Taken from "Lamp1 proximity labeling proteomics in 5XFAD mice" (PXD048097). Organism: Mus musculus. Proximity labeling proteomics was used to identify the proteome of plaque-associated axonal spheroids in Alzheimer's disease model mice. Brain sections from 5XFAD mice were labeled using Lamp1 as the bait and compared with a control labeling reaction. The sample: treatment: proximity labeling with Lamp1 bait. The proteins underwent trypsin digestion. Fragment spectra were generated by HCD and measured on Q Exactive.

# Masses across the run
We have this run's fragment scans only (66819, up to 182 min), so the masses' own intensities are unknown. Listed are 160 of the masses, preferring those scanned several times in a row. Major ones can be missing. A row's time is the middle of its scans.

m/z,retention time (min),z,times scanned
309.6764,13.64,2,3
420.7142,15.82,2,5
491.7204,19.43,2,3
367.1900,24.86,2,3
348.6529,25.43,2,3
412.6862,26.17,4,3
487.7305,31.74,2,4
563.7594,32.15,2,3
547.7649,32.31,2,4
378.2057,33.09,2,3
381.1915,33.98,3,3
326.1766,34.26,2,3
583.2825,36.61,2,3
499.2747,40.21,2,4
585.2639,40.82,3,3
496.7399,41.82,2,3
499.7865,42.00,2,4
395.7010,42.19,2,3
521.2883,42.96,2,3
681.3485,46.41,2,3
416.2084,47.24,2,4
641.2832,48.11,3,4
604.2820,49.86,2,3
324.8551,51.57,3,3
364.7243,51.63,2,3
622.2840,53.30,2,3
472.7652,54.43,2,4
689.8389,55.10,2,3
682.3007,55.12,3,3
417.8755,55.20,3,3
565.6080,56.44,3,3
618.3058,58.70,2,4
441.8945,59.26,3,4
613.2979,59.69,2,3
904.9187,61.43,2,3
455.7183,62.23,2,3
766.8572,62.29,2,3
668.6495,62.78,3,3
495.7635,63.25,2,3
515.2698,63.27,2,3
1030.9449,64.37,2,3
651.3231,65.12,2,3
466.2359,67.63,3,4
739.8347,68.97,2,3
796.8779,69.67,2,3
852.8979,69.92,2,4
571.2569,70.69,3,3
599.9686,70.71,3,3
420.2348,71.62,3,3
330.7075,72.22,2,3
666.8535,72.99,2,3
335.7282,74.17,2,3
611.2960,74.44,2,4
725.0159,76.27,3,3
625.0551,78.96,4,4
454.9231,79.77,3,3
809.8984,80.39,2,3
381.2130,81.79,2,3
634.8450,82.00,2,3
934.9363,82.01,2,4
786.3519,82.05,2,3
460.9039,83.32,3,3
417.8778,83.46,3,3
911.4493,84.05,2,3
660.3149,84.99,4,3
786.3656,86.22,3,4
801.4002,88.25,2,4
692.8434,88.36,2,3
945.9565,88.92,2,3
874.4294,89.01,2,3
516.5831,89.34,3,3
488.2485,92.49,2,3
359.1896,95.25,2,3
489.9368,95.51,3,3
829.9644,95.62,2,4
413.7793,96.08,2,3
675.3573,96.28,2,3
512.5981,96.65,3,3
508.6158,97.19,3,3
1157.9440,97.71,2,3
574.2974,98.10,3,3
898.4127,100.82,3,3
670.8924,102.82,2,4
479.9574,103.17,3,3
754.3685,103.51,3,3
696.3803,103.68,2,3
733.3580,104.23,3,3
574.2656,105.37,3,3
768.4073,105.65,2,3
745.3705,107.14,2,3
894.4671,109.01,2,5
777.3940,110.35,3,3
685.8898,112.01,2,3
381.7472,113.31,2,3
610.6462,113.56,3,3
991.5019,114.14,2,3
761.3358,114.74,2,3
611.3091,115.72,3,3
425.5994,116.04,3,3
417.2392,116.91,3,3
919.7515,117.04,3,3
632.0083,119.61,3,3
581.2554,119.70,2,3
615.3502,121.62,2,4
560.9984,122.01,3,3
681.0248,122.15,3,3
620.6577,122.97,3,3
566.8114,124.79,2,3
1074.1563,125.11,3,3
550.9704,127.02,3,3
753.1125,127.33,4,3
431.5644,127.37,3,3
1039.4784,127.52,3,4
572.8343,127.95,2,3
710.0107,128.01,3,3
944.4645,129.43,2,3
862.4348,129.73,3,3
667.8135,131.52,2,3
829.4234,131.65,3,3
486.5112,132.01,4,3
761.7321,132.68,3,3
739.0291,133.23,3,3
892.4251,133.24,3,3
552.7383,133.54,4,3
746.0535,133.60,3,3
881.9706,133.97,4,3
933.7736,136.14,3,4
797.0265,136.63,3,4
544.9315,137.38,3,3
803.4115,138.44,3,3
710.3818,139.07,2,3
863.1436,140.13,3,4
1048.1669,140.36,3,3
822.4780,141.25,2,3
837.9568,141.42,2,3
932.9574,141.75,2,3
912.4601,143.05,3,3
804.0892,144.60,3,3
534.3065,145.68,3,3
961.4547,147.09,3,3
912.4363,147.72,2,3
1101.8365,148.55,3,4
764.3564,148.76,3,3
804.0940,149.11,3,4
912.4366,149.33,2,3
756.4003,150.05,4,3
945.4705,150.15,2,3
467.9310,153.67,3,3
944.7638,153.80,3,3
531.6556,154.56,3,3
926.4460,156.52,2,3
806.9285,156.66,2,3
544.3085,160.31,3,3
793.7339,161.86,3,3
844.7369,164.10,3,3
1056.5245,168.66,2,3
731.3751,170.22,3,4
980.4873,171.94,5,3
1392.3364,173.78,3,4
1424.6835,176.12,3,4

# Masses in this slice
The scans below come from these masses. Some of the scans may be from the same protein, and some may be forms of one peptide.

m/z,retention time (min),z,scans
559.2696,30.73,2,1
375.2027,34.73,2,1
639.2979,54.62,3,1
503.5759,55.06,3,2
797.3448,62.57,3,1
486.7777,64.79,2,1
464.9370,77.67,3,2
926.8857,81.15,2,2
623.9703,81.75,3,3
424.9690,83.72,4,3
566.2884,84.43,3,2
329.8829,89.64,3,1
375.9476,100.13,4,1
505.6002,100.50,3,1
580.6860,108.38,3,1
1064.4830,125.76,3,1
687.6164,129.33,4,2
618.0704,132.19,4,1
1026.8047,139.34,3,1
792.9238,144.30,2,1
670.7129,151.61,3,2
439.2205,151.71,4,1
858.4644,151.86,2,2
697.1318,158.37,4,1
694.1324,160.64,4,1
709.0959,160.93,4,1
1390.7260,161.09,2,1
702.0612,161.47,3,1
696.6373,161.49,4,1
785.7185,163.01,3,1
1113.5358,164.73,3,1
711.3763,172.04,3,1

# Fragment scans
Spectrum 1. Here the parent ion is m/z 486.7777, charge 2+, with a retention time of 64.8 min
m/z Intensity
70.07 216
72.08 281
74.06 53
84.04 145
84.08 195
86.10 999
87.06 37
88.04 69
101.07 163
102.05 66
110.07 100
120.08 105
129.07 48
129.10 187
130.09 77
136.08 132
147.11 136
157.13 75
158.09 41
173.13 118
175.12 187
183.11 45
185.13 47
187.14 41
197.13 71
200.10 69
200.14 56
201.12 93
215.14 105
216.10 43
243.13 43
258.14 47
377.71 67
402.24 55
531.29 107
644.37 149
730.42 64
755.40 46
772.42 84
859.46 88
Call: LSQLENLR
Confidence in the match: 0.99
Peak assignments:
| m/z | ion |
|---|---|
| 84.04 | immonium E-H2O |
| 86.10 | immonium L/I |
| 87.06 | immonium N |
| 101.07 | immonium Q |
| 102.05 | immonium E |
| 158.09 | y1-NH3 |
| 173.13 | a2 |
| 175.12 | y1 |
| 183.11 | b2-H2O |
| 201.12 | b2 |
| 215.14 | int LE-CO |
| 216.10 | int SQ |
| 243.13 | int LE |
| 377.71 | y6-H2O²⁺ |
| 402.24 | y3 |
| 531.29 | y4 |
| 644.37 | y5 |
| 755.40 | y6-NH3 |
| 772.42 | y6 |
| 859.46 | y7 |

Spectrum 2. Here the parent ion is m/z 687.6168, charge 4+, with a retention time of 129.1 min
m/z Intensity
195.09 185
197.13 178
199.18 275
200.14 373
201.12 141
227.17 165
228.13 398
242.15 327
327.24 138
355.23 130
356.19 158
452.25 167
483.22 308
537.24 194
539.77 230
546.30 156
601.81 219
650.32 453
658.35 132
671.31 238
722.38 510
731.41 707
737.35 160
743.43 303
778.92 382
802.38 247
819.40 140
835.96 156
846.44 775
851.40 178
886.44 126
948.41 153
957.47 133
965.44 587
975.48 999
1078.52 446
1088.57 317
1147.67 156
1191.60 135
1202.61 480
Call: GHLDNISNNLLIGAINIEN[+0.9840]GKANSVR
Confidence in the match: 0.99
Peak assignments:
| m/z | ion |
|---|---|
| 195.09 | b2 |
| 199.18 | int LL-CO |
| 200.14 | int KA |
| 201.12 | int IS |
| 227.17 | int LL |
| 228.13 | int NI |
| 242.15 | int IGA |
| 355.23 | int LIGA |
| 356.19 | int GAIN |
| 483.22 | b9²⁺ |
| 537.24 | b5 |
| 539.77 | b10²⁺ |
| 546.30 | y5 |
| 601.81 | y11²⁺ |
| 650.32 | b6 |
| 658.35 | y12²⁺ |
| 722.38 | y14²⁺ |
| 731.41 | y7 |
| 737.35 | b7 |
| 778.92 | y15²⁺ |
| 846.44 | y8 |
| 851.40 | b8 |
| 948.41 | b9-NH3 |
| 957.47 | y9-H2O |
| 965.44 | b9 |
| 975.48 | y9 |
| 1078.52 | b10 |
| 1088.57 | y10 |
| 1191.60 | b11 |
| 1202.61 | y11 |

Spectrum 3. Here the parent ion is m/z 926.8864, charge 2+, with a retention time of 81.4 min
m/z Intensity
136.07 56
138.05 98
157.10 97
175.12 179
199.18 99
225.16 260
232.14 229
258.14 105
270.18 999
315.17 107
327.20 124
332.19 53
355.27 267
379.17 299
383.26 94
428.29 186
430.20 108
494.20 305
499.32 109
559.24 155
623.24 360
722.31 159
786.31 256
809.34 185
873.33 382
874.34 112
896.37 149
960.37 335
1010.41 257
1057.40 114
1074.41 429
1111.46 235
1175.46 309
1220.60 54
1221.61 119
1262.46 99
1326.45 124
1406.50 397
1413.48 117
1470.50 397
Call: VGLIGSC[+47.9847]TNSSYEDM[+15.9949]GR
Confidence in the match: 0.90
Peak assignments:
| m/z | ion |
|---|---|
| 136.07 | immonium Y |
| 157.10 | b2 |
| 175.12 | y1 |
| 232.14 | y2 |
| 258.14 | int IGS |
| 270.18 | b3 |
| 315.17 | y3-CH4SO |
| 355.27 | a4 |
| 379.17 | y3 |
| 383.26 | b4 |
| 430.20 | y4-CH4SO |
| 494.20 | y4 |
| 559.24 | y5-CH4SO |
| 623.24 | y5 |
| 722.31 | y6-CH4SO |
| 786.31 | y6 |
| 809.34 | y7-CH4SO |
| 873.33 | y7 |
| 896.37 | y8-CH4SO |
| 960.37 | y8 |
| 1010.41 | y9-CH4SO |
| 1074.41 | y9 |
| 1111.46 | y10-CH4SO |
| 1175.46 | y10 |
| 1262.46 | y11-CH4SO |
| 1326.45 | y11 |
| 1406.50 | y13-CH4SO |
| 1413.48 | y12 |
| 1470.50 | y13 |

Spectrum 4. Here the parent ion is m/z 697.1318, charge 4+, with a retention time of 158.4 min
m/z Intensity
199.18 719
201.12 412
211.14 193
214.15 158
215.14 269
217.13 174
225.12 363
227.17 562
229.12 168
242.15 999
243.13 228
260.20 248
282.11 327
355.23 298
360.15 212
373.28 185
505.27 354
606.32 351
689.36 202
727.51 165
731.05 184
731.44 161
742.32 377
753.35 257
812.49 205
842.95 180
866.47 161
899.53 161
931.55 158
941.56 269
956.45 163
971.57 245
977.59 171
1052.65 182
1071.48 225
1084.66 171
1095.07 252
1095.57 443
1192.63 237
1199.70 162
Call: LQLLEPFDKW[+15.9949]DGKDLEDLQILIK
Confidence in the match: 0.30
Not ruled out: LQLLEP[+15.9949]FDKWDGKDLEDLQILIK (confidence 0.05)
Peak assignments (first sequence):
| m/z | ion |
|---|---|
| 214.15 | a2 |
| 225.12 | b2-NH3 |
| 242.15 | b2 |
| 260.20 | y2 |
| 355.23 | b3 |
| 360.15 | int PFD |
| 373.28 | y3 |
| 727.51 | y6 |
| 842.95 | y14-NH3²⁺ |
| 971.57 | y8 |
| 1084.66 | y9 |
| 1095.07 | y18²⁺ |
| 1095.57 | y18²⁺ iso1 |

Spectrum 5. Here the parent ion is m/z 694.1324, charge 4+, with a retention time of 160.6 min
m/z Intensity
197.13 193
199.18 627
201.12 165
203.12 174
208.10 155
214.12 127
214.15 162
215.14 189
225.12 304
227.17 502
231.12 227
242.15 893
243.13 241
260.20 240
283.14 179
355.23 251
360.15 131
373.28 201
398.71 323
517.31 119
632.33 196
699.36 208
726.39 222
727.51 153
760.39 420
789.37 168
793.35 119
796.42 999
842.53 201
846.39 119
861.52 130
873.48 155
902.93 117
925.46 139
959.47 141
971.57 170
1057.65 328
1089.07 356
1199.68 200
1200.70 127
Call: LQLLEPFDKW[+3.9949]DGKDLEDLQILIK
Confidence in the match: 0.35
Peak assignments:
| m/z | ion |
|---|---|
| 214.15 | a2 |
| 225.12 | b2-NH3 |
| 242.15 | b2 |
| 260.20 | y2 |
| 355.23 | b3 |
| 360.15 | int PFD |
| 373.28 | y3 |
| 726.39 | y18³⁺ |
| 727.51 | y6 |
| 793.35 | int PFDKW[+3.9949]D |
| 842.53 | y7 |
| 971.57 | y8 |
| 1089.07 | y18²⁺ |
| 1199.68 | y10 |

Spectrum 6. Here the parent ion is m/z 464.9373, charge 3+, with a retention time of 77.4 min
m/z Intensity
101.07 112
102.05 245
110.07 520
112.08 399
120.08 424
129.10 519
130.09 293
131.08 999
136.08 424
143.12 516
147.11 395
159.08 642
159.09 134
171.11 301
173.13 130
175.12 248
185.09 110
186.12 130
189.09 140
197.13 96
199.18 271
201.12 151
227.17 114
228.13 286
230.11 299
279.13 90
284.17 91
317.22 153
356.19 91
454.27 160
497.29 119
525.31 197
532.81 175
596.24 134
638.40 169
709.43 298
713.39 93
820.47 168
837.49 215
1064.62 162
Call: SAAVAK[+27.9949]QALAHGLK
Confidence in the match: 0.90
Peak assignments:
| m/z | ion |
|---|---|
| 101.07 | immonium Q |
| 110.07 | immonium H |
| 129.10 | y1-H2O |
| 130.09 | y1-NH3 |
| 131.08 | a2 |
| 143.12 | int AV-CO |
| 147.11 | y1 |
| 159.08 | b2 |
| 171.11 | int AV |
| 228.13 | int AK[+27.9949] |
| 230.11 | b3 |
| 317.22 | y3 |
| 356.19 | int AK[+27.9949]Q |
| 454.27 | y4 |
| 497.29 | y9²⁺ |
| 525.31 | y5 |
| 532.81 | y10²⁺ |
| 638.40 | y6 |
| 709.43 | y7 |
| 820.47 | y8-NH3 |
| 837.49 | y8 |
| 1064.62 | y10 |

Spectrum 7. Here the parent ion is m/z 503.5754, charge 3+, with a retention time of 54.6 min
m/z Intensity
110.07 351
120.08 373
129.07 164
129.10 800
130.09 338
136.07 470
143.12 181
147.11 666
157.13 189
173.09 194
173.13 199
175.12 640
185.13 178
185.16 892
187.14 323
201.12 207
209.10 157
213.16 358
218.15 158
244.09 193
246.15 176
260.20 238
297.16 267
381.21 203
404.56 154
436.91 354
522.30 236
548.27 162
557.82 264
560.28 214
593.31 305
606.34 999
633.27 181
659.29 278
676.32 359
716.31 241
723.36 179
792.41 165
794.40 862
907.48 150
Call: AHYGGFTVQNEASK
Confidence in the match: 0.90
Peak assignments:
| m/z | ion |
|---|---|
| 110.07 | immonium H |
| 120.08 | immonium F |
| 129.10 | y1-H2O |
| 130.09 | y1-NH3 |
| 136.07 | immonium Y |
| 147.11 | y1 |
| 209.10 | b2 |
| 548.27 | y5 |
| 560.28 | y11-H2O²⁺ |
| 633.27 | b6 |
| 659.29 | y6-NH3 |
| 676.32 | y6 |
| 716.31 | b7-H2O |

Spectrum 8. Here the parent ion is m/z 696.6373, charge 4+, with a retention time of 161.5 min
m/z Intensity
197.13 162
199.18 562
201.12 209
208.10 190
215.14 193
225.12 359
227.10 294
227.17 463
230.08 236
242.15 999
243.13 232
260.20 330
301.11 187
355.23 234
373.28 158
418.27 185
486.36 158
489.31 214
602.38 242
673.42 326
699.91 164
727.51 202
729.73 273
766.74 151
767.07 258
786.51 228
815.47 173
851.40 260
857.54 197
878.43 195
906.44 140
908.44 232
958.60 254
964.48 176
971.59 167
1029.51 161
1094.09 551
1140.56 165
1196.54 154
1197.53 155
Call: LQLLEPFDKWDGK[+14.0157]DLEDLQILIK
Confidence in the match: 0.25
Not ruled out: LQLLEPFDKWDGKD[+14.0157]LEDLQILIK (confidence 0.05)
Peak assignments (first sequence):
| m/z | ion |
|---|---|
| 225.12 | b2-NH3 |
| 242.15 | b2 |
| 260.20 | y2 |
| 355.23 | b3 |
| 373.28 | y3 |
| 486.36 | y4 |
| 699.91 | y12²⁺ |
| 727.51 | y6 |
| 729.73 | y18³⁺ |
| 766.74 | b19³⁺ |
| 767.07 | b19³⁺ iso1 |
| 971.59 | y8 |
| 1094.09 | y18²⁺ |
| 1140.56 | b19-H2O²⁺ |

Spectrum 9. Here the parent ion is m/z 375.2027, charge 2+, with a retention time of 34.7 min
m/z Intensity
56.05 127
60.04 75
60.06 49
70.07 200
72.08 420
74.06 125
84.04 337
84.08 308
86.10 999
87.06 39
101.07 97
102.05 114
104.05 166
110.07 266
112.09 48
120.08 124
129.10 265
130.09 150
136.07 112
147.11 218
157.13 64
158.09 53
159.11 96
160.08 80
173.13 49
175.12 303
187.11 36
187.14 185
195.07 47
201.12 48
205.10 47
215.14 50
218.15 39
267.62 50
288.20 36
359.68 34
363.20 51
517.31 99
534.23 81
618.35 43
Call: MTSAALR
Confidence in the match: 0.95
Peak assignments:
| m/z | ion |
|---|---|
| 60.04 | immonium S |
| 74.06 | immonium T |
| 86.10 | immonium L/I |
| 104.05 | immonium M |
| 112.09 | immonium R-NH3 |
| 158.09 | y1-NH3 |
| 175.12 | y1 |
| 205.10 | a2 |
| 288.20 | y2 |
| 517.31 | y5 |
| 618.35 | y6 |

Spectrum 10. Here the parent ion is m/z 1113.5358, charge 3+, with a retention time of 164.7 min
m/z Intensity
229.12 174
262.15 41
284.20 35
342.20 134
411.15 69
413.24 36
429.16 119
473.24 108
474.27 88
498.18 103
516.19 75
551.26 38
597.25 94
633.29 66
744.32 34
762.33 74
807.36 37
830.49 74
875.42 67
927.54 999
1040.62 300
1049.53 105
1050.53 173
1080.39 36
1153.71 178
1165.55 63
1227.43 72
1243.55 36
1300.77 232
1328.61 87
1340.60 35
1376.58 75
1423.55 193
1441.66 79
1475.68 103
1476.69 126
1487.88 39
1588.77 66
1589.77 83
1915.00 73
Call: QTSSSEESDEM[+15.9949]PVPDSESVFIIPGSVLLWR picked at isotope +1
Confidence in the match: 0.90
Peak assignments:
| m/z | ion |
|---|---|
| 429.16 | int PDSE |
| 516.19 | int PDSES |
| 830.49 | y7 |
| 927.54 | y8 |
| 1040.62 | y9 |
| 1080.39 | b10 |
| 1153.71 | y10 |
| 1227.43 | b11 |
| 1300.77 | y11 |
| 1423.55 | b13 |
| 1915.00 | y17 |

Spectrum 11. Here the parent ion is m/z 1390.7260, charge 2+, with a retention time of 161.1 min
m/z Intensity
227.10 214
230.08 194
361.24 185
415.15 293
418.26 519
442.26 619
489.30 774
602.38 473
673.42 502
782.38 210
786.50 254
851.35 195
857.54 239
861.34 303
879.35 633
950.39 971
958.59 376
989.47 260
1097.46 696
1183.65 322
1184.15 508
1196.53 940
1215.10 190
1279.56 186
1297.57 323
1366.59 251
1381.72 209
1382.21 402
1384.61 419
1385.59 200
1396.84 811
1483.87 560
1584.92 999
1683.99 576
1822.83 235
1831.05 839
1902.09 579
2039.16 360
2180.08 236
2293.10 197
Call: NDANPETHAFVTSPEIVTALAIAGTLK
Confidence in the match: 0.99
Peak assignments:
| m/z | ion |
|---|---|
| 227.10 | int PE |
| 230.08 | b2 |
| 361.24 | y3 |
| 415.15 | b4 |
| 418.26 | y4 |
| 489.30 | y5 |
| 602.38 | y6 |
| 673.42 | y7 |
| 786.50 | y8 |
| 857.54 | y9 |
| 861.34 | b8-H2O |
| 879.35 | b8 |
| 950.39 | b9 |
| 958.59 | y10 |
| 989.47 | b19-NH3²⁺ |
| 1097.46 | b10 |
| 1183.65 | y23²⁺ |
| 1184.15 | y23²⁺ iso1 |
| 1196.53 | b11 |
| 1279.56 | b12-H2O |
| 1297.57 | b12 |
| 1366.59 | b13-H2O |
| 1381.72 | parent-H2O²⁺ |
| 1382.21 | parent-NH3²⁺ |
| 1384.61 | b13 |
| 1396.84 | y14 |
| 1483.87 | y15 |
| 1584.92 | y16 |
| 1683.99 | y17 |
| 1822.83 | b17 |
| 1831.05 | y18 |
| 1902.09 | y19 |
| 2039.16 | y20 |

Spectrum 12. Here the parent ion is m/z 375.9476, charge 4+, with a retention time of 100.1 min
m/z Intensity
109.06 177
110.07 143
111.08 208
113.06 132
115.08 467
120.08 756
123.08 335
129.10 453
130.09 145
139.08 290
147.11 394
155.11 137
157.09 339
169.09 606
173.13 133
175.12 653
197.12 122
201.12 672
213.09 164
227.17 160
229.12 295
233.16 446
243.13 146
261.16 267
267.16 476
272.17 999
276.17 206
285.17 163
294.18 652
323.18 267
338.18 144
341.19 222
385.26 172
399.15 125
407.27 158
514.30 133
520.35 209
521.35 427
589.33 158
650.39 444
Call: FKLEAPDADELPR
Confidence in the match: 0.99
Peak assignments:
| m/z | ion |
|---|---|
| 120.08 | immonium F |
| 175.12 | y1 |
| 272.17 | y2 |
| 276.17 | b2 |
| 385.26 | y3 |
| 399.15 | int PDAD |
| 514.30 | y4 |
| 589.33 | b5 |

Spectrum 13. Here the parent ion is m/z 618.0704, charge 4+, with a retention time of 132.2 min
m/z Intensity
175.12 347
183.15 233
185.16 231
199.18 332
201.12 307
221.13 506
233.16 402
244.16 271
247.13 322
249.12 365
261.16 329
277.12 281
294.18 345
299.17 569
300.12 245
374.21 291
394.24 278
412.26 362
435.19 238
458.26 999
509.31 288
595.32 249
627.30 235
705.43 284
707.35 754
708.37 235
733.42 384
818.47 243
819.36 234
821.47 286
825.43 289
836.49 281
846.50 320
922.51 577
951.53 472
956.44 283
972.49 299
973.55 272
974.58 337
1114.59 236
Call: QGLLPLTFADPSDYN[+0.9840]KIHPVDK
Confidence in the match: 0.90
Peak assignments:
| m/z | ion |
|---|---|
| 299.17 | b3 |
| 300.12 | int DPS |
| 394.24 | b4-H2O |
| 412.26 | b4 |
| 435.19 | int TFAD |
| 458.26 | y4 |
| 509.31 | b5 |
| 595.32 | y5 |
| 705.43 | b7-H2O |
| 707.35 | y12²⁺ |
| 818.47 | y7-H2O |
| 836.49 | y7 |
| 951.53 | y8 |
| 1114.59 | y9 |

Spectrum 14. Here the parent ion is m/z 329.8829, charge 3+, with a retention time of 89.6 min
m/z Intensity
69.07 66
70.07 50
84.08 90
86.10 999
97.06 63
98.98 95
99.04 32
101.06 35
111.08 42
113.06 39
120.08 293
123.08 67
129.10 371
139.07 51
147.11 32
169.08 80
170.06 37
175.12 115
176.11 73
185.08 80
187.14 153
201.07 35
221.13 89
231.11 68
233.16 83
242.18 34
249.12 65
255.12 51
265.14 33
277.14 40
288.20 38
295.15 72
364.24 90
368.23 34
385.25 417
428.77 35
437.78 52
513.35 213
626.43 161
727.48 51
Call: IFTLKPLR
Confidence in the match: 0.99
Peak assignments:
| m/z | ion |
|---|---|
| 70.07 | immonium P |
| 84.08 | immonium K-NH3 |
| 86.10 | immonium L/I |
| 120.08 | immonium F |
| 175.12 | y1 |
| 221.13 | int FT-CO |
| 231.11 | int FT-H2O |
| 233.16 | a2 |
| 242.18 | int LK |
| 249.12 | int FT |
| 288.20 | y2 |
| 364.24 | y6²⁺ |
| 368.23 | y3-NH3 |
| 385.25 | y3 |
| 428.77 | y7-H2O²⁺ |
| 437.78 | y7²⁺ |
| 513.35 | y4 |
| 626.43 | y5 |
| 727.48 | y6 |

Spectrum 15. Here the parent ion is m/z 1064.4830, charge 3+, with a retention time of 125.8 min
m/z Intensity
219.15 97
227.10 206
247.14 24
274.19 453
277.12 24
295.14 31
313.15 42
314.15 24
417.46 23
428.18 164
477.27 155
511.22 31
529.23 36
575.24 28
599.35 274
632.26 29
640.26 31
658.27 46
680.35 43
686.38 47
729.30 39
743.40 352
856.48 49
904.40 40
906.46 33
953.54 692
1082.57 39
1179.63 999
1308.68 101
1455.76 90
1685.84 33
Call: FVPSQDTEAGSDM[+15.9949]GPGGSFEPEPLGSPLDVR
Confidence in the match: 0.90
Peak assignments:
| m/z | ion |
|---|---|
| 219.15 | a2 |
| 227.10 | int EP |
| 247.14 | b2 |
| 274.19 | y2 |
| 277.12 | int FE |
| 295.14 | int PSQ-H2O |
| 313.15 | int PSQ |
| 428.18 | int PSQD |
| 477.27 | y9²⁺ |
| 529.23 | int PSQDT |
| 575.24 | int PGGSFE |
| 599.35 | y5 |
| 658.27 | int PSQDTE |
| 686.38 | y6 |
| 743.40 | y7 |
| 856.48 | y8 |
| 904.40 | b8 |
| 953.54 | y9 |
| 1082.57 | y10 |
| 1179.63 | y11 |
| 1308.68 | y12 |

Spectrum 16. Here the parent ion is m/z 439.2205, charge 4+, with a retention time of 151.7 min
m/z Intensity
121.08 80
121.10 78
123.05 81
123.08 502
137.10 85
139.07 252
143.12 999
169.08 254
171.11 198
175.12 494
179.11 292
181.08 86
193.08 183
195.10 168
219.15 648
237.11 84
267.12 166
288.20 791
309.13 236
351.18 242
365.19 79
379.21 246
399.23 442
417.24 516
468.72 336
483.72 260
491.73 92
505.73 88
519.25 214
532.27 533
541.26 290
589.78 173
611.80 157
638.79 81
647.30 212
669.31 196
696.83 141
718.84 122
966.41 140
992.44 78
Call: AVFVDLEPTVIDEIR + a calcium ion in place of two protons (+37.947 Da) (site open)
Confidence in the match: 0.40
Peak assignments:
| m/z | ion |
|---|---|
| 143.12 | a2 |
| 171.11 | b2 |
| 175.12 | y1 |
| 288.20 | y2 |
| 399.23 | b4-H2O |
| 417.24 | b4 |
| 532.27 | b5 |
| 611.80 | y10²⁺ |
| 669.31 | y11²⁺ |
| 718.84 | y12²⁺ |
| 992.44 | b9-H2O |

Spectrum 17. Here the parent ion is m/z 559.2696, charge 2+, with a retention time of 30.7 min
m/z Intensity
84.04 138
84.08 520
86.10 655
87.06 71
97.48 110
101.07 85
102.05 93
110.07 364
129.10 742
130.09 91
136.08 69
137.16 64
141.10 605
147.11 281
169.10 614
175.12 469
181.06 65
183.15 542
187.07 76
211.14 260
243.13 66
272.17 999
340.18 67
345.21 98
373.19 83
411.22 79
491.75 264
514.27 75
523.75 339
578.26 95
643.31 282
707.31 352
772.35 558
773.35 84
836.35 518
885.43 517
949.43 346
Call: APLEEQQM[+15.9949]R
Confidence in the match: 0.99
Peak assignments:
| m/z | ion |
|---|---|
| 84.04 | immonium E-H2O |
| 86.10 | immonium L/I |
| 101.07 | immonium Q |
| 102.05 | immonium E |
| 141.10 | a2 |
| 169.10 | b2 |
| 175.12 | y1 |
| 340.18 | int PLE |
| 411.22 | b4 |
| 491.75 | y8-CH4SO²⁺ |
| 514.27 | y4-CH4SO |
| 523.75 | y8²⁺ |
| 578.26 | y4 |
| 643.31 | y5-CH4SO |
| 707.31 | y5 |
| 772.35 | y6-CH4SO |
| 836.35 | y6 |
| 885.43 | y7-CH4SO |
| 949.43 | y7 |

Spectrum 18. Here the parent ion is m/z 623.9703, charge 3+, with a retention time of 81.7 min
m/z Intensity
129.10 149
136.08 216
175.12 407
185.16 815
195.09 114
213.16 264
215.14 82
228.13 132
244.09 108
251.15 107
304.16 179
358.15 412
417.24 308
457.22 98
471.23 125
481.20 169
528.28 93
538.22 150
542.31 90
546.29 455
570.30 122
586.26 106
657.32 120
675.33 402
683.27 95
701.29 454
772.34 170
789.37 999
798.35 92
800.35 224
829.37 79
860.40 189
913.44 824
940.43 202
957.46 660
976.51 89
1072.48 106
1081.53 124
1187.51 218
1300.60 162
Call: IVYGHLDDPANQ[+0.9840]EIER
Confidence in the match: 0.98
Peak assignments:
| m/z | ion |
|---|---|
| 136.08 | immonium Y |
| 175.12 | y1 |
| 185.16 | a2 |
| 195.09 | int GH |
| 213.16 | b2 |
| 244.09 | int NQ[+0.9840] |
| 251.15 | int HL |
| 304.16 | y2 |
| 358.15 | int YGH |
| 417.24 | y3 |
| 457.22 | b8²⁺ |
| 471.23 | int YGHL |
| 481.20 | int HLDD |
| 528.28 | y4-H2O |
| 542.31 | a5 |
| 546.29 | y4 |
| 570.30 | b5 |
| 657.32 | y5-H2O |
| 675.33 | y5 |
| 772.34 | y6-NH3 |
| 789.37 | y6 |
| 829.37 | y14²⁺ |
| 860.40 | y7 |
| 913.44 | b8 |
| 940.43 | y8-NH3 |
| 957.46 | y8 |
| 1072.48 | y9 |
| 1081.53 | b10 |
| 1187.51 | y10 |
| 1300.60 | y11 |

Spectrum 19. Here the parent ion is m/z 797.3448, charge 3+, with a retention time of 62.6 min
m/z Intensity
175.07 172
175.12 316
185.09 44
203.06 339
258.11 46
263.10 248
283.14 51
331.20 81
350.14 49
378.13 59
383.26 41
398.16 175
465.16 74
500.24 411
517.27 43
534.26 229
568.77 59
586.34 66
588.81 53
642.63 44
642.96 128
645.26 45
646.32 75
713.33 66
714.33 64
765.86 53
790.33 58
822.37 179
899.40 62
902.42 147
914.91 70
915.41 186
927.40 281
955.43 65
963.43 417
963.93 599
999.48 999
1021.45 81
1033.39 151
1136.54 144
Call: SDFDPGQDTYQHPPK[+27.9949]DSSGQR
Confidence in the match: 0.80
Peak assignments:
| m/z | ion |
|---|---|
| 175.07 | a2 |
| 175.12 | y1 |
| 203.06 | b2 |
| 263.10 | int DF |
| 283.14 | int PGQ |
| 350.14 | b3 |
| 378.13 | int DFD |
| 398.16 | int DPGQ |
| 465.16 | b4 |
| 500.24 | y9²⁺ |
| 534.26 | y5 |
| 568.77 | y10²⁺ |
| 714.33 | y12²⁺ |
| 822.37 | y14²⁺ |
| 902.42 | y8 |
| 914.91 | y16²⁺ |
| 963.43 | y17²⁺ |
| 963.93 | y17²⁺ iso1 |
| 999.48 | y9 |
| 1136.54 | y10 |

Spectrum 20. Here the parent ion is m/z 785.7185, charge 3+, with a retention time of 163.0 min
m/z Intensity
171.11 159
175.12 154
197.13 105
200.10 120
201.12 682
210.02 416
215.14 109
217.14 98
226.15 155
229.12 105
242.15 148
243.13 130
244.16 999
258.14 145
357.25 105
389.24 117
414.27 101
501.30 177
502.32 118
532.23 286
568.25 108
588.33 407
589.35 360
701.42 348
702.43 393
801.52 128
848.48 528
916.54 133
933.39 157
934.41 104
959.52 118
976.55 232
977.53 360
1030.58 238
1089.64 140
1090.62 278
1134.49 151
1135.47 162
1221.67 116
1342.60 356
Call: VAMQDATAQM[+15.9949]AMLQ[+0.9840]FISSGLPK
Confidence in the match: 0.60
Not ruled out: VAM[+15.9949]QDATAQMAMLQ[+0.9840]FISSGLPK (confidence 0.30)
Peak assignments (first sequence):
| m/z | ion |
|---|---|
| 171.11 | b2 |
| 200.10 | int AQ |
| 201.12 | int IS |
| 215.14 | int LQ[+0.9840]-CO |
| 226.15 | y2-H2O |
| 242.15 | y5-H2O²⁺ |
| 243.13 | int LQ[+0.9840] |
| 244.16 | y2 |
| 258.14 | int SGL |
| 357.25 | y3 |
| 414.27 | y4 |
| 501.30 | y5 |
| 588.33 | y6 |
| 701.42 | y7 |
| 848.48 | y8 |
| 959.52 | y9-H2O |
| 977.53 | y9 |
| 1090.62 | y10 |
| 1134.49 | b11 |
| 1221.67 | y11 |

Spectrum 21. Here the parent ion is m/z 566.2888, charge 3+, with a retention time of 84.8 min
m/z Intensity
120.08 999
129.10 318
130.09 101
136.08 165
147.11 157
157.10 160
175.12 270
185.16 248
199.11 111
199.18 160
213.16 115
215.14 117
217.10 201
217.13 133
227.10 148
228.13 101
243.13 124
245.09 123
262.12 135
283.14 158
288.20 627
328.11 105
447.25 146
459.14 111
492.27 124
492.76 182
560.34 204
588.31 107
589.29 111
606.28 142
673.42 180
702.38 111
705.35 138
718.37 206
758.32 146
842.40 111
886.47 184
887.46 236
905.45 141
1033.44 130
Call: FNPETDFLTGKDGKK
Confidence in the match: 0.60
Peak assignments:
| m/z | ion |
|---|---|
| 120.08 | immonium F |
| 129.10 | y1-H2O |
| 130.09 | y1-NH3 |
| 147.11 | y1 |
| 245.09 | b2-NH3 |
| 262.12 | b2 |
| 447.25 | y4 |
| 718.37 | y13²⁺ |

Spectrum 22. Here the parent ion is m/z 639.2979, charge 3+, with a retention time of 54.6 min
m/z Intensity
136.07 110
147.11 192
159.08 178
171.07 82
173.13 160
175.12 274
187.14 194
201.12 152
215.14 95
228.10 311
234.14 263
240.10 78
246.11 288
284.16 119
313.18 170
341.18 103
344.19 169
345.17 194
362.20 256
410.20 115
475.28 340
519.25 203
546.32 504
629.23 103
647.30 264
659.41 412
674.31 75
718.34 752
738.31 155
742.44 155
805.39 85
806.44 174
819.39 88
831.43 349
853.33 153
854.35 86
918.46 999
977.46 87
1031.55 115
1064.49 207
Call: MSM[+31.9898]KEVDEQM[+15.9949]LAIQSK
Confidence in the match: 0.50
Not ruled out: M[+31.9898]SMKEVDEQM[+15.9949]LAIQSK (confidence 0.40)
Peak assignments (first sequence):
| m/z | ion |
|---|---|
| 147.11 | y1 |
| 234.14 | y2 |
| 313.18 | int AIQ |
| 344.19 | y3-H2O |
| 345.17 | y3-NH3 |
| 362.20 | y3 |
| 475.28 | y4 |
| 546.32 | y5 |
| 629.23 | b10²⁺ |
| 659.41 | y6 |
| 738.31 | b6 |
| 742.44 | y7-CH4SO |
| 806.44 | y7 |
| 853.33 | b7 |

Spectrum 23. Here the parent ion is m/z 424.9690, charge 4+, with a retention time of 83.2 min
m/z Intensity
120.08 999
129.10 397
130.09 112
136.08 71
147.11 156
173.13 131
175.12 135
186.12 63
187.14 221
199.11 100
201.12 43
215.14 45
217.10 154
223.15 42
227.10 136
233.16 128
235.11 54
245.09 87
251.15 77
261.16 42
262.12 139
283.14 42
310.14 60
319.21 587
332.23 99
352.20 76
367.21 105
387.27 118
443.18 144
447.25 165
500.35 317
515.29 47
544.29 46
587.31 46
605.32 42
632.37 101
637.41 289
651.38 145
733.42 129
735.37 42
Call: FNPETDFLTGKDGKK
Confidence in the match: 0.99
Peak assignments:
| m/z | ion |
|---|---|
| 120.08 | immonium F |
| 129.10 | y1-H2O |
| 130.09 | y1-NH3 |
| 147.11 | y1 |
| 245.09 | b2-NH3 |
| 262.12 | b2 |
| 332.23 | y3 |
| 367.21 | y7²⁺ |
| 443.18 | int PETD |
| 447.25 | y4 |
| 605.32 | y11²⁺ |
| 632.37 | y6 |
| 733.42 | y7 |

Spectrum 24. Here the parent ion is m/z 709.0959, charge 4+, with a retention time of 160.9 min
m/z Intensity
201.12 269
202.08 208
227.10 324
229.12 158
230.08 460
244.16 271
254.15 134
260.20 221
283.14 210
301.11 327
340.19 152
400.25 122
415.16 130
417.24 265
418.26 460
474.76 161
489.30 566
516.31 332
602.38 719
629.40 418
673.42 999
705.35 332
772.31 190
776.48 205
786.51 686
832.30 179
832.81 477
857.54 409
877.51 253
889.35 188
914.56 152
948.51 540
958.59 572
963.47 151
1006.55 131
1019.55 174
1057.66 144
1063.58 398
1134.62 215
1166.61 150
Against scan 11, this peptide measures about 52.92 Da heavier. Shared peaks include that scan's b4, y4, y5, y6, y7, y8, y9 and y10.
Call: NDANPETHAFVTSPEIVTALAIAGTLK with an iron(III) ion in place of three protons (+52.911 Da) (unlocalised)
Confidence in the match: 0.90
Peak assignments:
| m/z | ion |
|---|---|
| 201.12 | y4-NH3²⁺ |
| 202.08 | a2 |
| 227.10 | int PE |
| 230.08 | b2 |
| 260.20 | y2 |
| 283.14 | int ANP |
| 301.11 | b3 |
| 400.25 | y4-H2O |
| 415.16 | b4 |
| 418.26 | y4 |
| 489.30 | y5 |
| 602.38 | y6 |
| 673.42 | y7 |
| 786.51 | y8 |
| 857.54 | y9 |
| 958.59 | y10 |
| 1057.66 | y11 |

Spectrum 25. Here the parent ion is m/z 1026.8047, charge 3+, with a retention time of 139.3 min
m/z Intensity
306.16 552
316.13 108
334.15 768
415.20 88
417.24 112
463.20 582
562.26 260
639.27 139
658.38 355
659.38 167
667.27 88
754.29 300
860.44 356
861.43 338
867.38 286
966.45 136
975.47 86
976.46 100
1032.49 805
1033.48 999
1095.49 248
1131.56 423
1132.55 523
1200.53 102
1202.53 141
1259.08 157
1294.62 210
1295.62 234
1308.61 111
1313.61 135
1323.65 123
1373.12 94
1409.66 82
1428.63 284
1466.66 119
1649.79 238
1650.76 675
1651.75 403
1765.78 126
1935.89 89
Call: FWEVISDEHGIDPSGN[+0.9840]YVGDSDLQLER
Confidence in the match: 0.85
Not ruled out: FWEVISDEHGIDPSGNYVGDSDLQ[+0.9840]LER (confidence 0.10)
Peak assignments (first sequence):
| m/z | ion |
|---|---|
| 306.16 | a2 |
| 316.13 | int WE |
| 334.15 | b2 |
| 415.20 | int WEV |
| 417.24 | y3 |
| 463.20 | b3 |
| 562.26 | b4 |
| 658.38 | y5 |
| 860.44 | y7 |
| 975.47 | y8 |
| 1032.49 | y9 |
| 1131.56 | y10 |
| 1200.53 | b10 |
| 1202.53 | y22²⁺ |
| 1259.08 | y23²⁺ |
| 1294.62 | y11 |
| 1295.62 | y11 iso1 |
| 1308.61 | y24²⁺ |
| 1313.61 | b11 |
| 1373.12 | y25²⁺ |
| 1409.66 | y12 |
| 1428.63 | b12 |
| 1466.66 | y13 |
| 1650.76 | y15 |
| 1651.75 | b15-H2O |
| 1765.78 | y16 |
| 1935.89 | y18 |

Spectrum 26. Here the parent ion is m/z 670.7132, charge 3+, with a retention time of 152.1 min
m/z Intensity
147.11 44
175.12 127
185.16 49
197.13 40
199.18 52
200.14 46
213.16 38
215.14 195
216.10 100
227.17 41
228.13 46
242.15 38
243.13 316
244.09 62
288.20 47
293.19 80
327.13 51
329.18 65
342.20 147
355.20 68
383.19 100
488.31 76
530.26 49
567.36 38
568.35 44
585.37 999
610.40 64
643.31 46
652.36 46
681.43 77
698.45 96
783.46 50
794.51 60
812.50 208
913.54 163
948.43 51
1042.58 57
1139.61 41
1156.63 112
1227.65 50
Call: LEVLTNLANETNIPTVLR
Confidence in the match: 0.99
Peak assignments:
| m/z | ion |
|---|---|
| 175.12 | y1 |
| 185.16 | int VL-CO |
| 200.14 | int NL-CO |
| 213.16 | int VL |
| 215.14 | a2 |
| 216.10 | int TN |
| 228.13 | int NL |
| 243.13 | b2 |
| 244.09 | int NE |
| 288.20 | y2 |
| 293.19 | y5²⁺ |
| 329.18 | int LTN |
| 342.20 | b3 |
| 488.31 | y4 |
| 567.36 | y5-H2O |
| 568.35 | y5-NH3 |
| 585.37 | y5 |
| 652.36 | b6-H2O |
| 681.43 | y6-NH3 |
| 698.45 | y6 |
| 783.46 | b7 |
| 812.50 | y7 |
| 913.54 | y8 |
| 1042.58 | y9 |
| 1156.63 | y10 |
| 1227.65 | y11 |

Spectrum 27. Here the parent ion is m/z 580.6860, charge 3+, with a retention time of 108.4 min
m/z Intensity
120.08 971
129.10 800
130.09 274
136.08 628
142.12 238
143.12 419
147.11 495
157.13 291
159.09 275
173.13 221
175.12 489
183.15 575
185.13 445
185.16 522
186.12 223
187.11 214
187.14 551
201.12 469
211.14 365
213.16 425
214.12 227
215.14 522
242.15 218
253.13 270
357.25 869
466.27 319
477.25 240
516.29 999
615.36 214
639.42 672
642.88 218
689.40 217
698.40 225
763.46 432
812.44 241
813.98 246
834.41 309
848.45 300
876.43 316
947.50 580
Call: LTIQGLK[+14.0157]DFAPGKPLK
Confidence in the match: 0.30
Not ruled out: LTIQGLKD[+14.0157]FAPGKPLK (confidence 0.05)
Peak assignments (first sequence):
| m/z | ion |
|---|---|
| 120.08 | immonium F |
| 129.10 | y1-H2O |
| 130.09 | y1-NH3 |
| 147.11 | y1 |
| 187.14 | a2 |
| 215.14 | b2 |
| 357.25 | y3 |
| 639.42 | y6 |
| 642.88 | y12²⁺ |
| 698.40 | y13-NH3²⁺ |
| 763.46 | y14²⁺ |
| 813.98 | y15²⁺ |

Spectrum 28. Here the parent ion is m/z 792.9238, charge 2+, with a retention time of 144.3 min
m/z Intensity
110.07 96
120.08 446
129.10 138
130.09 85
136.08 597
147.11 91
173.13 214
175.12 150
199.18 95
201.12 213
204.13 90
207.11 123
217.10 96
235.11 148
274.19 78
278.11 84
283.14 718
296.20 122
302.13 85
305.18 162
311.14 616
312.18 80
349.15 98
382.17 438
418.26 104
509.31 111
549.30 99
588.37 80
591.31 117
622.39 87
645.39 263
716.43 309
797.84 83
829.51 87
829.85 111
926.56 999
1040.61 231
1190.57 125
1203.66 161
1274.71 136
Call: FYAYNPLAGGLLTGK
Confidence in the match: 0.99
Peak assignments:
| m/z | ion |
|---|---|
| 120.08 | immonium F |
| 129.10 | y1-H2O |
| 130.09 | y1-NH3 |
| 136.08 | immonium Y |
| 147.11 | y1 |
| 204.13 | y2 |
| 207.11 | int YA-CO |
| 235.11 | int YA |
| 278.11 | int YN |
| 283.14 | a2 |
| 305.18 | y3 |
| 311.14 | b2 |
| 349.15 | int AYN |
| 382.17 | b3 |
| 418.26 | y4 |
| 509.31 | int PLAGGL |
| 588.37 | y6 |
| 645.39 | y7 |
| 716.43 | y8 |
| 829.51 | y9 |
| 926.56 | y10 |
| 1040.61 | y11 |
| 1203.66 | y12 |
| 1274.71 | y13 |

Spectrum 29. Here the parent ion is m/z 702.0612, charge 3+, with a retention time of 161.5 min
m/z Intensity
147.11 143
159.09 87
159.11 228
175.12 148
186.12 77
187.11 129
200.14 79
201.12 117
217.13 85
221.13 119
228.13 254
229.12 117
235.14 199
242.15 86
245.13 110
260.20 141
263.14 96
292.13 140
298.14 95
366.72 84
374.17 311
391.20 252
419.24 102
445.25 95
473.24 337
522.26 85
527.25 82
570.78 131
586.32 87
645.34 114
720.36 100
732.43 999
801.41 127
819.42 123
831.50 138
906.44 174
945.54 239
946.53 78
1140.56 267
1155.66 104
Call: VYQIDTVINLNVPFEVIK
Confidence in the match: 0.99
Peak assignments:
| m/z | ion |
|---|---|
| 147.11 | y1 |
| 200.14 | int IN-CO |
| 201.12 | int TV |
| 228.13 | int IN |
| 229.12 | int ID |
| 235.14 | a2 |
| 242.15 | int QI |
| 245.13 | b2-H2O |
| 260.20 | y2 |
| 263.14 | b2 |
| 292.13 | int YQ |
| 366.72 | y6²⁺ |
| 374.17 | b3-NH3 |
| 391.20 | b3 |
| 473.24 | int VPFE |
| 586.32 | int PFEVI |
| 720.36 | b6 |
| 732.43 | y6 |
| 801.41 | b7-H2O |
| 819.42 | b7 |
| 831.50 | y7 |
| 945.54 | y8 |

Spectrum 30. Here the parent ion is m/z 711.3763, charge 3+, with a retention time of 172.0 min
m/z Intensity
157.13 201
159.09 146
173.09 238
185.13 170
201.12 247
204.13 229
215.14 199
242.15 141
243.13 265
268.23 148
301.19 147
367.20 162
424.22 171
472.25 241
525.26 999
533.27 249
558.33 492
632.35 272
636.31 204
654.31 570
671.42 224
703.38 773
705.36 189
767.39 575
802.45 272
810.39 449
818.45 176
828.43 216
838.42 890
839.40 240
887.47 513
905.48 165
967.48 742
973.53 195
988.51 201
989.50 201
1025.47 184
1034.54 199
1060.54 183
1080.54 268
Call: IPTVFLM[+15.9949]SFLEALETGYGK
Confidence in the match: 0.90
Peak assignments:
| m/z | ion |
|---|---|
| 157.13 | int AL-CO |
| 185.13 | int AL |
| 201.12 | int TV |
| 204.13 | y2 |
| 215.14 | int LE-CO |
| 243.13 | int LE |
| 367.20 | y3 |
| 424.22 | y4 |
| 525.26 | y5 |
| 558.33 | b5 |
| 636.31 | y6-H2O |
| 654.31 | y6 |
| 671.42 | b6 |
| 705.36 | parent-H2O³⁺ |
| 767.39 | y7 |
| 818.45 | b7 |
| 838.42 | y8 |
| 887.47 | b8-H2O |
| 905.48 | b8 |
| 967.48 | y9 |
| 1034.54 | b9-H2O |
| 1080.54 | y10 |

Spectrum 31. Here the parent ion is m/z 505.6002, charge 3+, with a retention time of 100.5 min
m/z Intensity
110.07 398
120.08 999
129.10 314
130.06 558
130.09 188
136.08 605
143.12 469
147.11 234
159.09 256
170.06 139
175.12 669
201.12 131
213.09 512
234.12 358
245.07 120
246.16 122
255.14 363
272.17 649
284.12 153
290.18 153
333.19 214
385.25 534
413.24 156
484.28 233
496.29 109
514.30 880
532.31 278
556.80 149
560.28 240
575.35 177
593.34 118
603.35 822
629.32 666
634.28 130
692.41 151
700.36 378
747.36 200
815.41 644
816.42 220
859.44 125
Compared with scan 12, the neutral mass is about 14.02 Da heavier. The peaks in common include that scan's y1, y2, y3 and y4. Shifted by that mass: scan 12's b2 to 290.18, b5 to 603.35.
Call: FK[+14.0157]LEAPDADELPR
Confidence in the match: 0.85
Peak assignments:
| m/z | ion |
|---|---|
| 120.08 | immonium F |
| 175.12 | y1 |
| 213.09 | int PD |
| 245.07 | int DE |
| 255.14 | y2-NH3 |
| 272.17 | y2 |
| 284.12 | int APD |
| 290.18 | b2 |
| 385.25 | y3 |
| 496.29 | y4-H2O |
| 514.30 | y4 |
| 532.31 | b4 |
| 575.35 | a5 |
| 603.35 | b5 |
| 629.32 | y5 |
| 700.36 | y6 |

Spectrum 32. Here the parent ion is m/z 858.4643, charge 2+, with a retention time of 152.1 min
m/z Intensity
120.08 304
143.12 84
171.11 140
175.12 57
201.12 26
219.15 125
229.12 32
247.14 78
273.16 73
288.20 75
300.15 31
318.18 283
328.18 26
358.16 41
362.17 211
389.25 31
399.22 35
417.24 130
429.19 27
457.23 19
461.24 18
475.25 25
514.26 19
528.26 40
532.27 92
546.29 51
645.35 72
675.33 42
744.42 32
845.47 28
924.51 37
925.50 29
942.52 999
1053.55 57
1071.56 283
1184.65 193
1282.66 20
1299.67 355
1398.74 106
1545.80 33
Call: AVFVDLEPTVIDEIR
Confidence in the match: 0.99
Peak assignments:
| m/z | ion |
|---|---|
| 120.08 | immonium F |
| 143.12 | a2 |
| 171.11 | b2 |
| 175.12 | y1 |
| 201.12 | int TV |
| 219.15 | int VF-CO |
| 229.12 | int DL |
| 247.14 | int VF |
| 288.20 | y2 |
| 318.18 | b3 |
| 328.18 | int VDL |
| 358.16 | int DLE |
| 362.17 | int FVD |
| 389.25 | a4 |
| 417.24 | b4 |
| 457.23 | int VDLE |
| 461.24 | int VFVD |
| 475.25 | int FVDL |
| 514.26 | b5-H2O |
| 532.27 | b5 |
| 645.35 | b6 |
| 744.42 | y6 |
| 845.47 | y7 |
| 924.51 | y8-H2O |
| 925.50 | y8-NH3 |
| 942.52 | y8 |
| 1053.55 | b10-H2O |
| 1071.56 | b10 |
| 1184.65 | b11 |
| 1299.67 | b12 |
| 1398.74 | y12 |
| 1545.80 | y13 |

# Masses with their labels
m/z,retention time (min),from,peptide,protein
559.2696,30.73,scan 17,APLEEQQM[+15.9949]R,Rims1
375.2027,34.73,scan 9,MTSAALR,Akr7a2
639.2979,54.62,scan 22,MSM[+31.9898]KEVDEQM[+15.9949]LAIQSK (site uncertain),Tubb3
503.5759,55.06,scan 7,AHYGGFTVQNEASK,Fgb
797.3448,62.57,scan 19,SDFDPGQDTYQHPPK[+27.9949]DSSGQR (uncertain),"Aco2, if the peptide is right"
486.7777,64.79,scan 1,LSQLENLR,Dmac2l
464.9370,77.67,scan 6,SAAVAK[+27.9949]QALAHGLK,Aco2
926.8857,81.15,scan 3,VGLIGSC[+47.9847]TNSSYEDM[+15.9949]GR,Aco2
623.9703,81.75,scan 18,IVYGHLDDPANQ[+0.9840]EIER,Aco2
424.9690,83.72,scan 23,FNPETDFLTGKDGKK,Aco2
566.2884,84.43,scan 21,FNPETDFLTGKDGKK (uncertain),"Aco2, if the peptide is right"
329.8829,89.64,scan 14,IFTLKPLR,Seh1l
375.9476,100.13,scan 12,FKLEAPDADELPR,Aco2
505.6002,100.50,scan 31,FK[+14.0157]LEAPDADELPR,Aco2
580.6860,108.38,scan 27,LTIQGLK[+14.0157]DFAPGKPLK (only a guess),"Aco2, if the peptide is right"
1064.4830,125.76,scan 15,FVPSQDTEAGSDM[+15.9949]GPGGSFEPEPLGSPLDVR,Kbtbd11
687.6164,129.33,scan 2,GHLDNISNNLLIGAINIEN[+0.9840]GKANSVR,Aco2
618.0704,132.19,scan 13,QGLLPLTFADPSDYN[+0.9840]KIHPVDK,Aco2
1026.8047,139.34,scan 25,FWEVISDEHGIDPSGN[+0.9840]YVGDSDLQLER (site uncertain),Tubb3
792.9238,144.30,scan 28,FYAYNPLAGGLLTGK,Akr7a2
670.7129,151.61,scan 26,LEVLTNLANETNIPTVLR,Ap3b2
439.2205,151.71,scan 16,AVFVDLEPTVIDEIR with a calcium ion in place of two protons (+37.947 Da) (unlocalised) (only a guess),"Tuba4a, if the peptide is right"
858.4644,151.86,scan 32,AVFVDLEPTVIDEIR,Tuba4a
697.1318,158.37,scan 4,LQLLEPFDKW[+15.9949]DGKDLEDLQILIK (only a guess),"Aco2, if the peptide is right"
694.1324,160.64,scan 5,LQLLEPFDKW[+3.9949]DGKDLEDLQILIK (only a guess),"Aco2, if the peptide is right"
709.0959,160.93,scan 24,NDANPETHAFVTSPEIVTALAIAGTLK with an iron(III) ion in place of three protons (+52.911 Da); the site is not settled,Aco2
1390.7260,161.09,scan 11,NDANPETHAFVTSPEIVTALAIAGTLK,Aco2
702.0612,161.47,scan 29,VYQIDTVINLNVPFEVIK,Ak3
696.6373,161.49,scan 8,LQLLEPFDKWDGK[+14.0157]DLEDLQILIK (only a guess),"Aco2, if the peptide is right"
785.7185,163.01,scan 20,VAMQDATAQM[+15.9949]AMLQ[+0.9840]FISSGLPK (site uncertain),Aco2
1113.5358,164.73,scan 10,QTSSSEESDEM[+15.9949]PVPDSESVFIIPGSVLLWR picked at isotope +1,Osbpl1a
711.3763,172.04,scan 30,IPTVFLM[+15.9949]SFLEALETGYGK,Pde1b

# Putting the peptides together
- Scans 2, 3, 6, 11, 12, 13, 18, 20, 23, 24 and 31: 9 peptides of Aconitate hydratase, mitochondrial (Aco2, Q99KI0). These scans cover residues 69-84, 96-117, 379-409, 480-534, 608-633 and 702-723 of its 780 residues. Scans 4, 5, 8, 19, 21 and 27 may belong here too.
- Scans 9 and 28: 2 peptides of Aflatoxin B1 aldehyde reductase member 2 (Akr7a2, Q8CG76). These scans cover residues 230-244 and 299-305 of its 367 residues.
- Scans 22 and 25: 2 peptides of Tubulin beta-3 chain (Tubb3, Q9ERD7). These scans cover residues 20-46 and 321-336 of its 450 residues.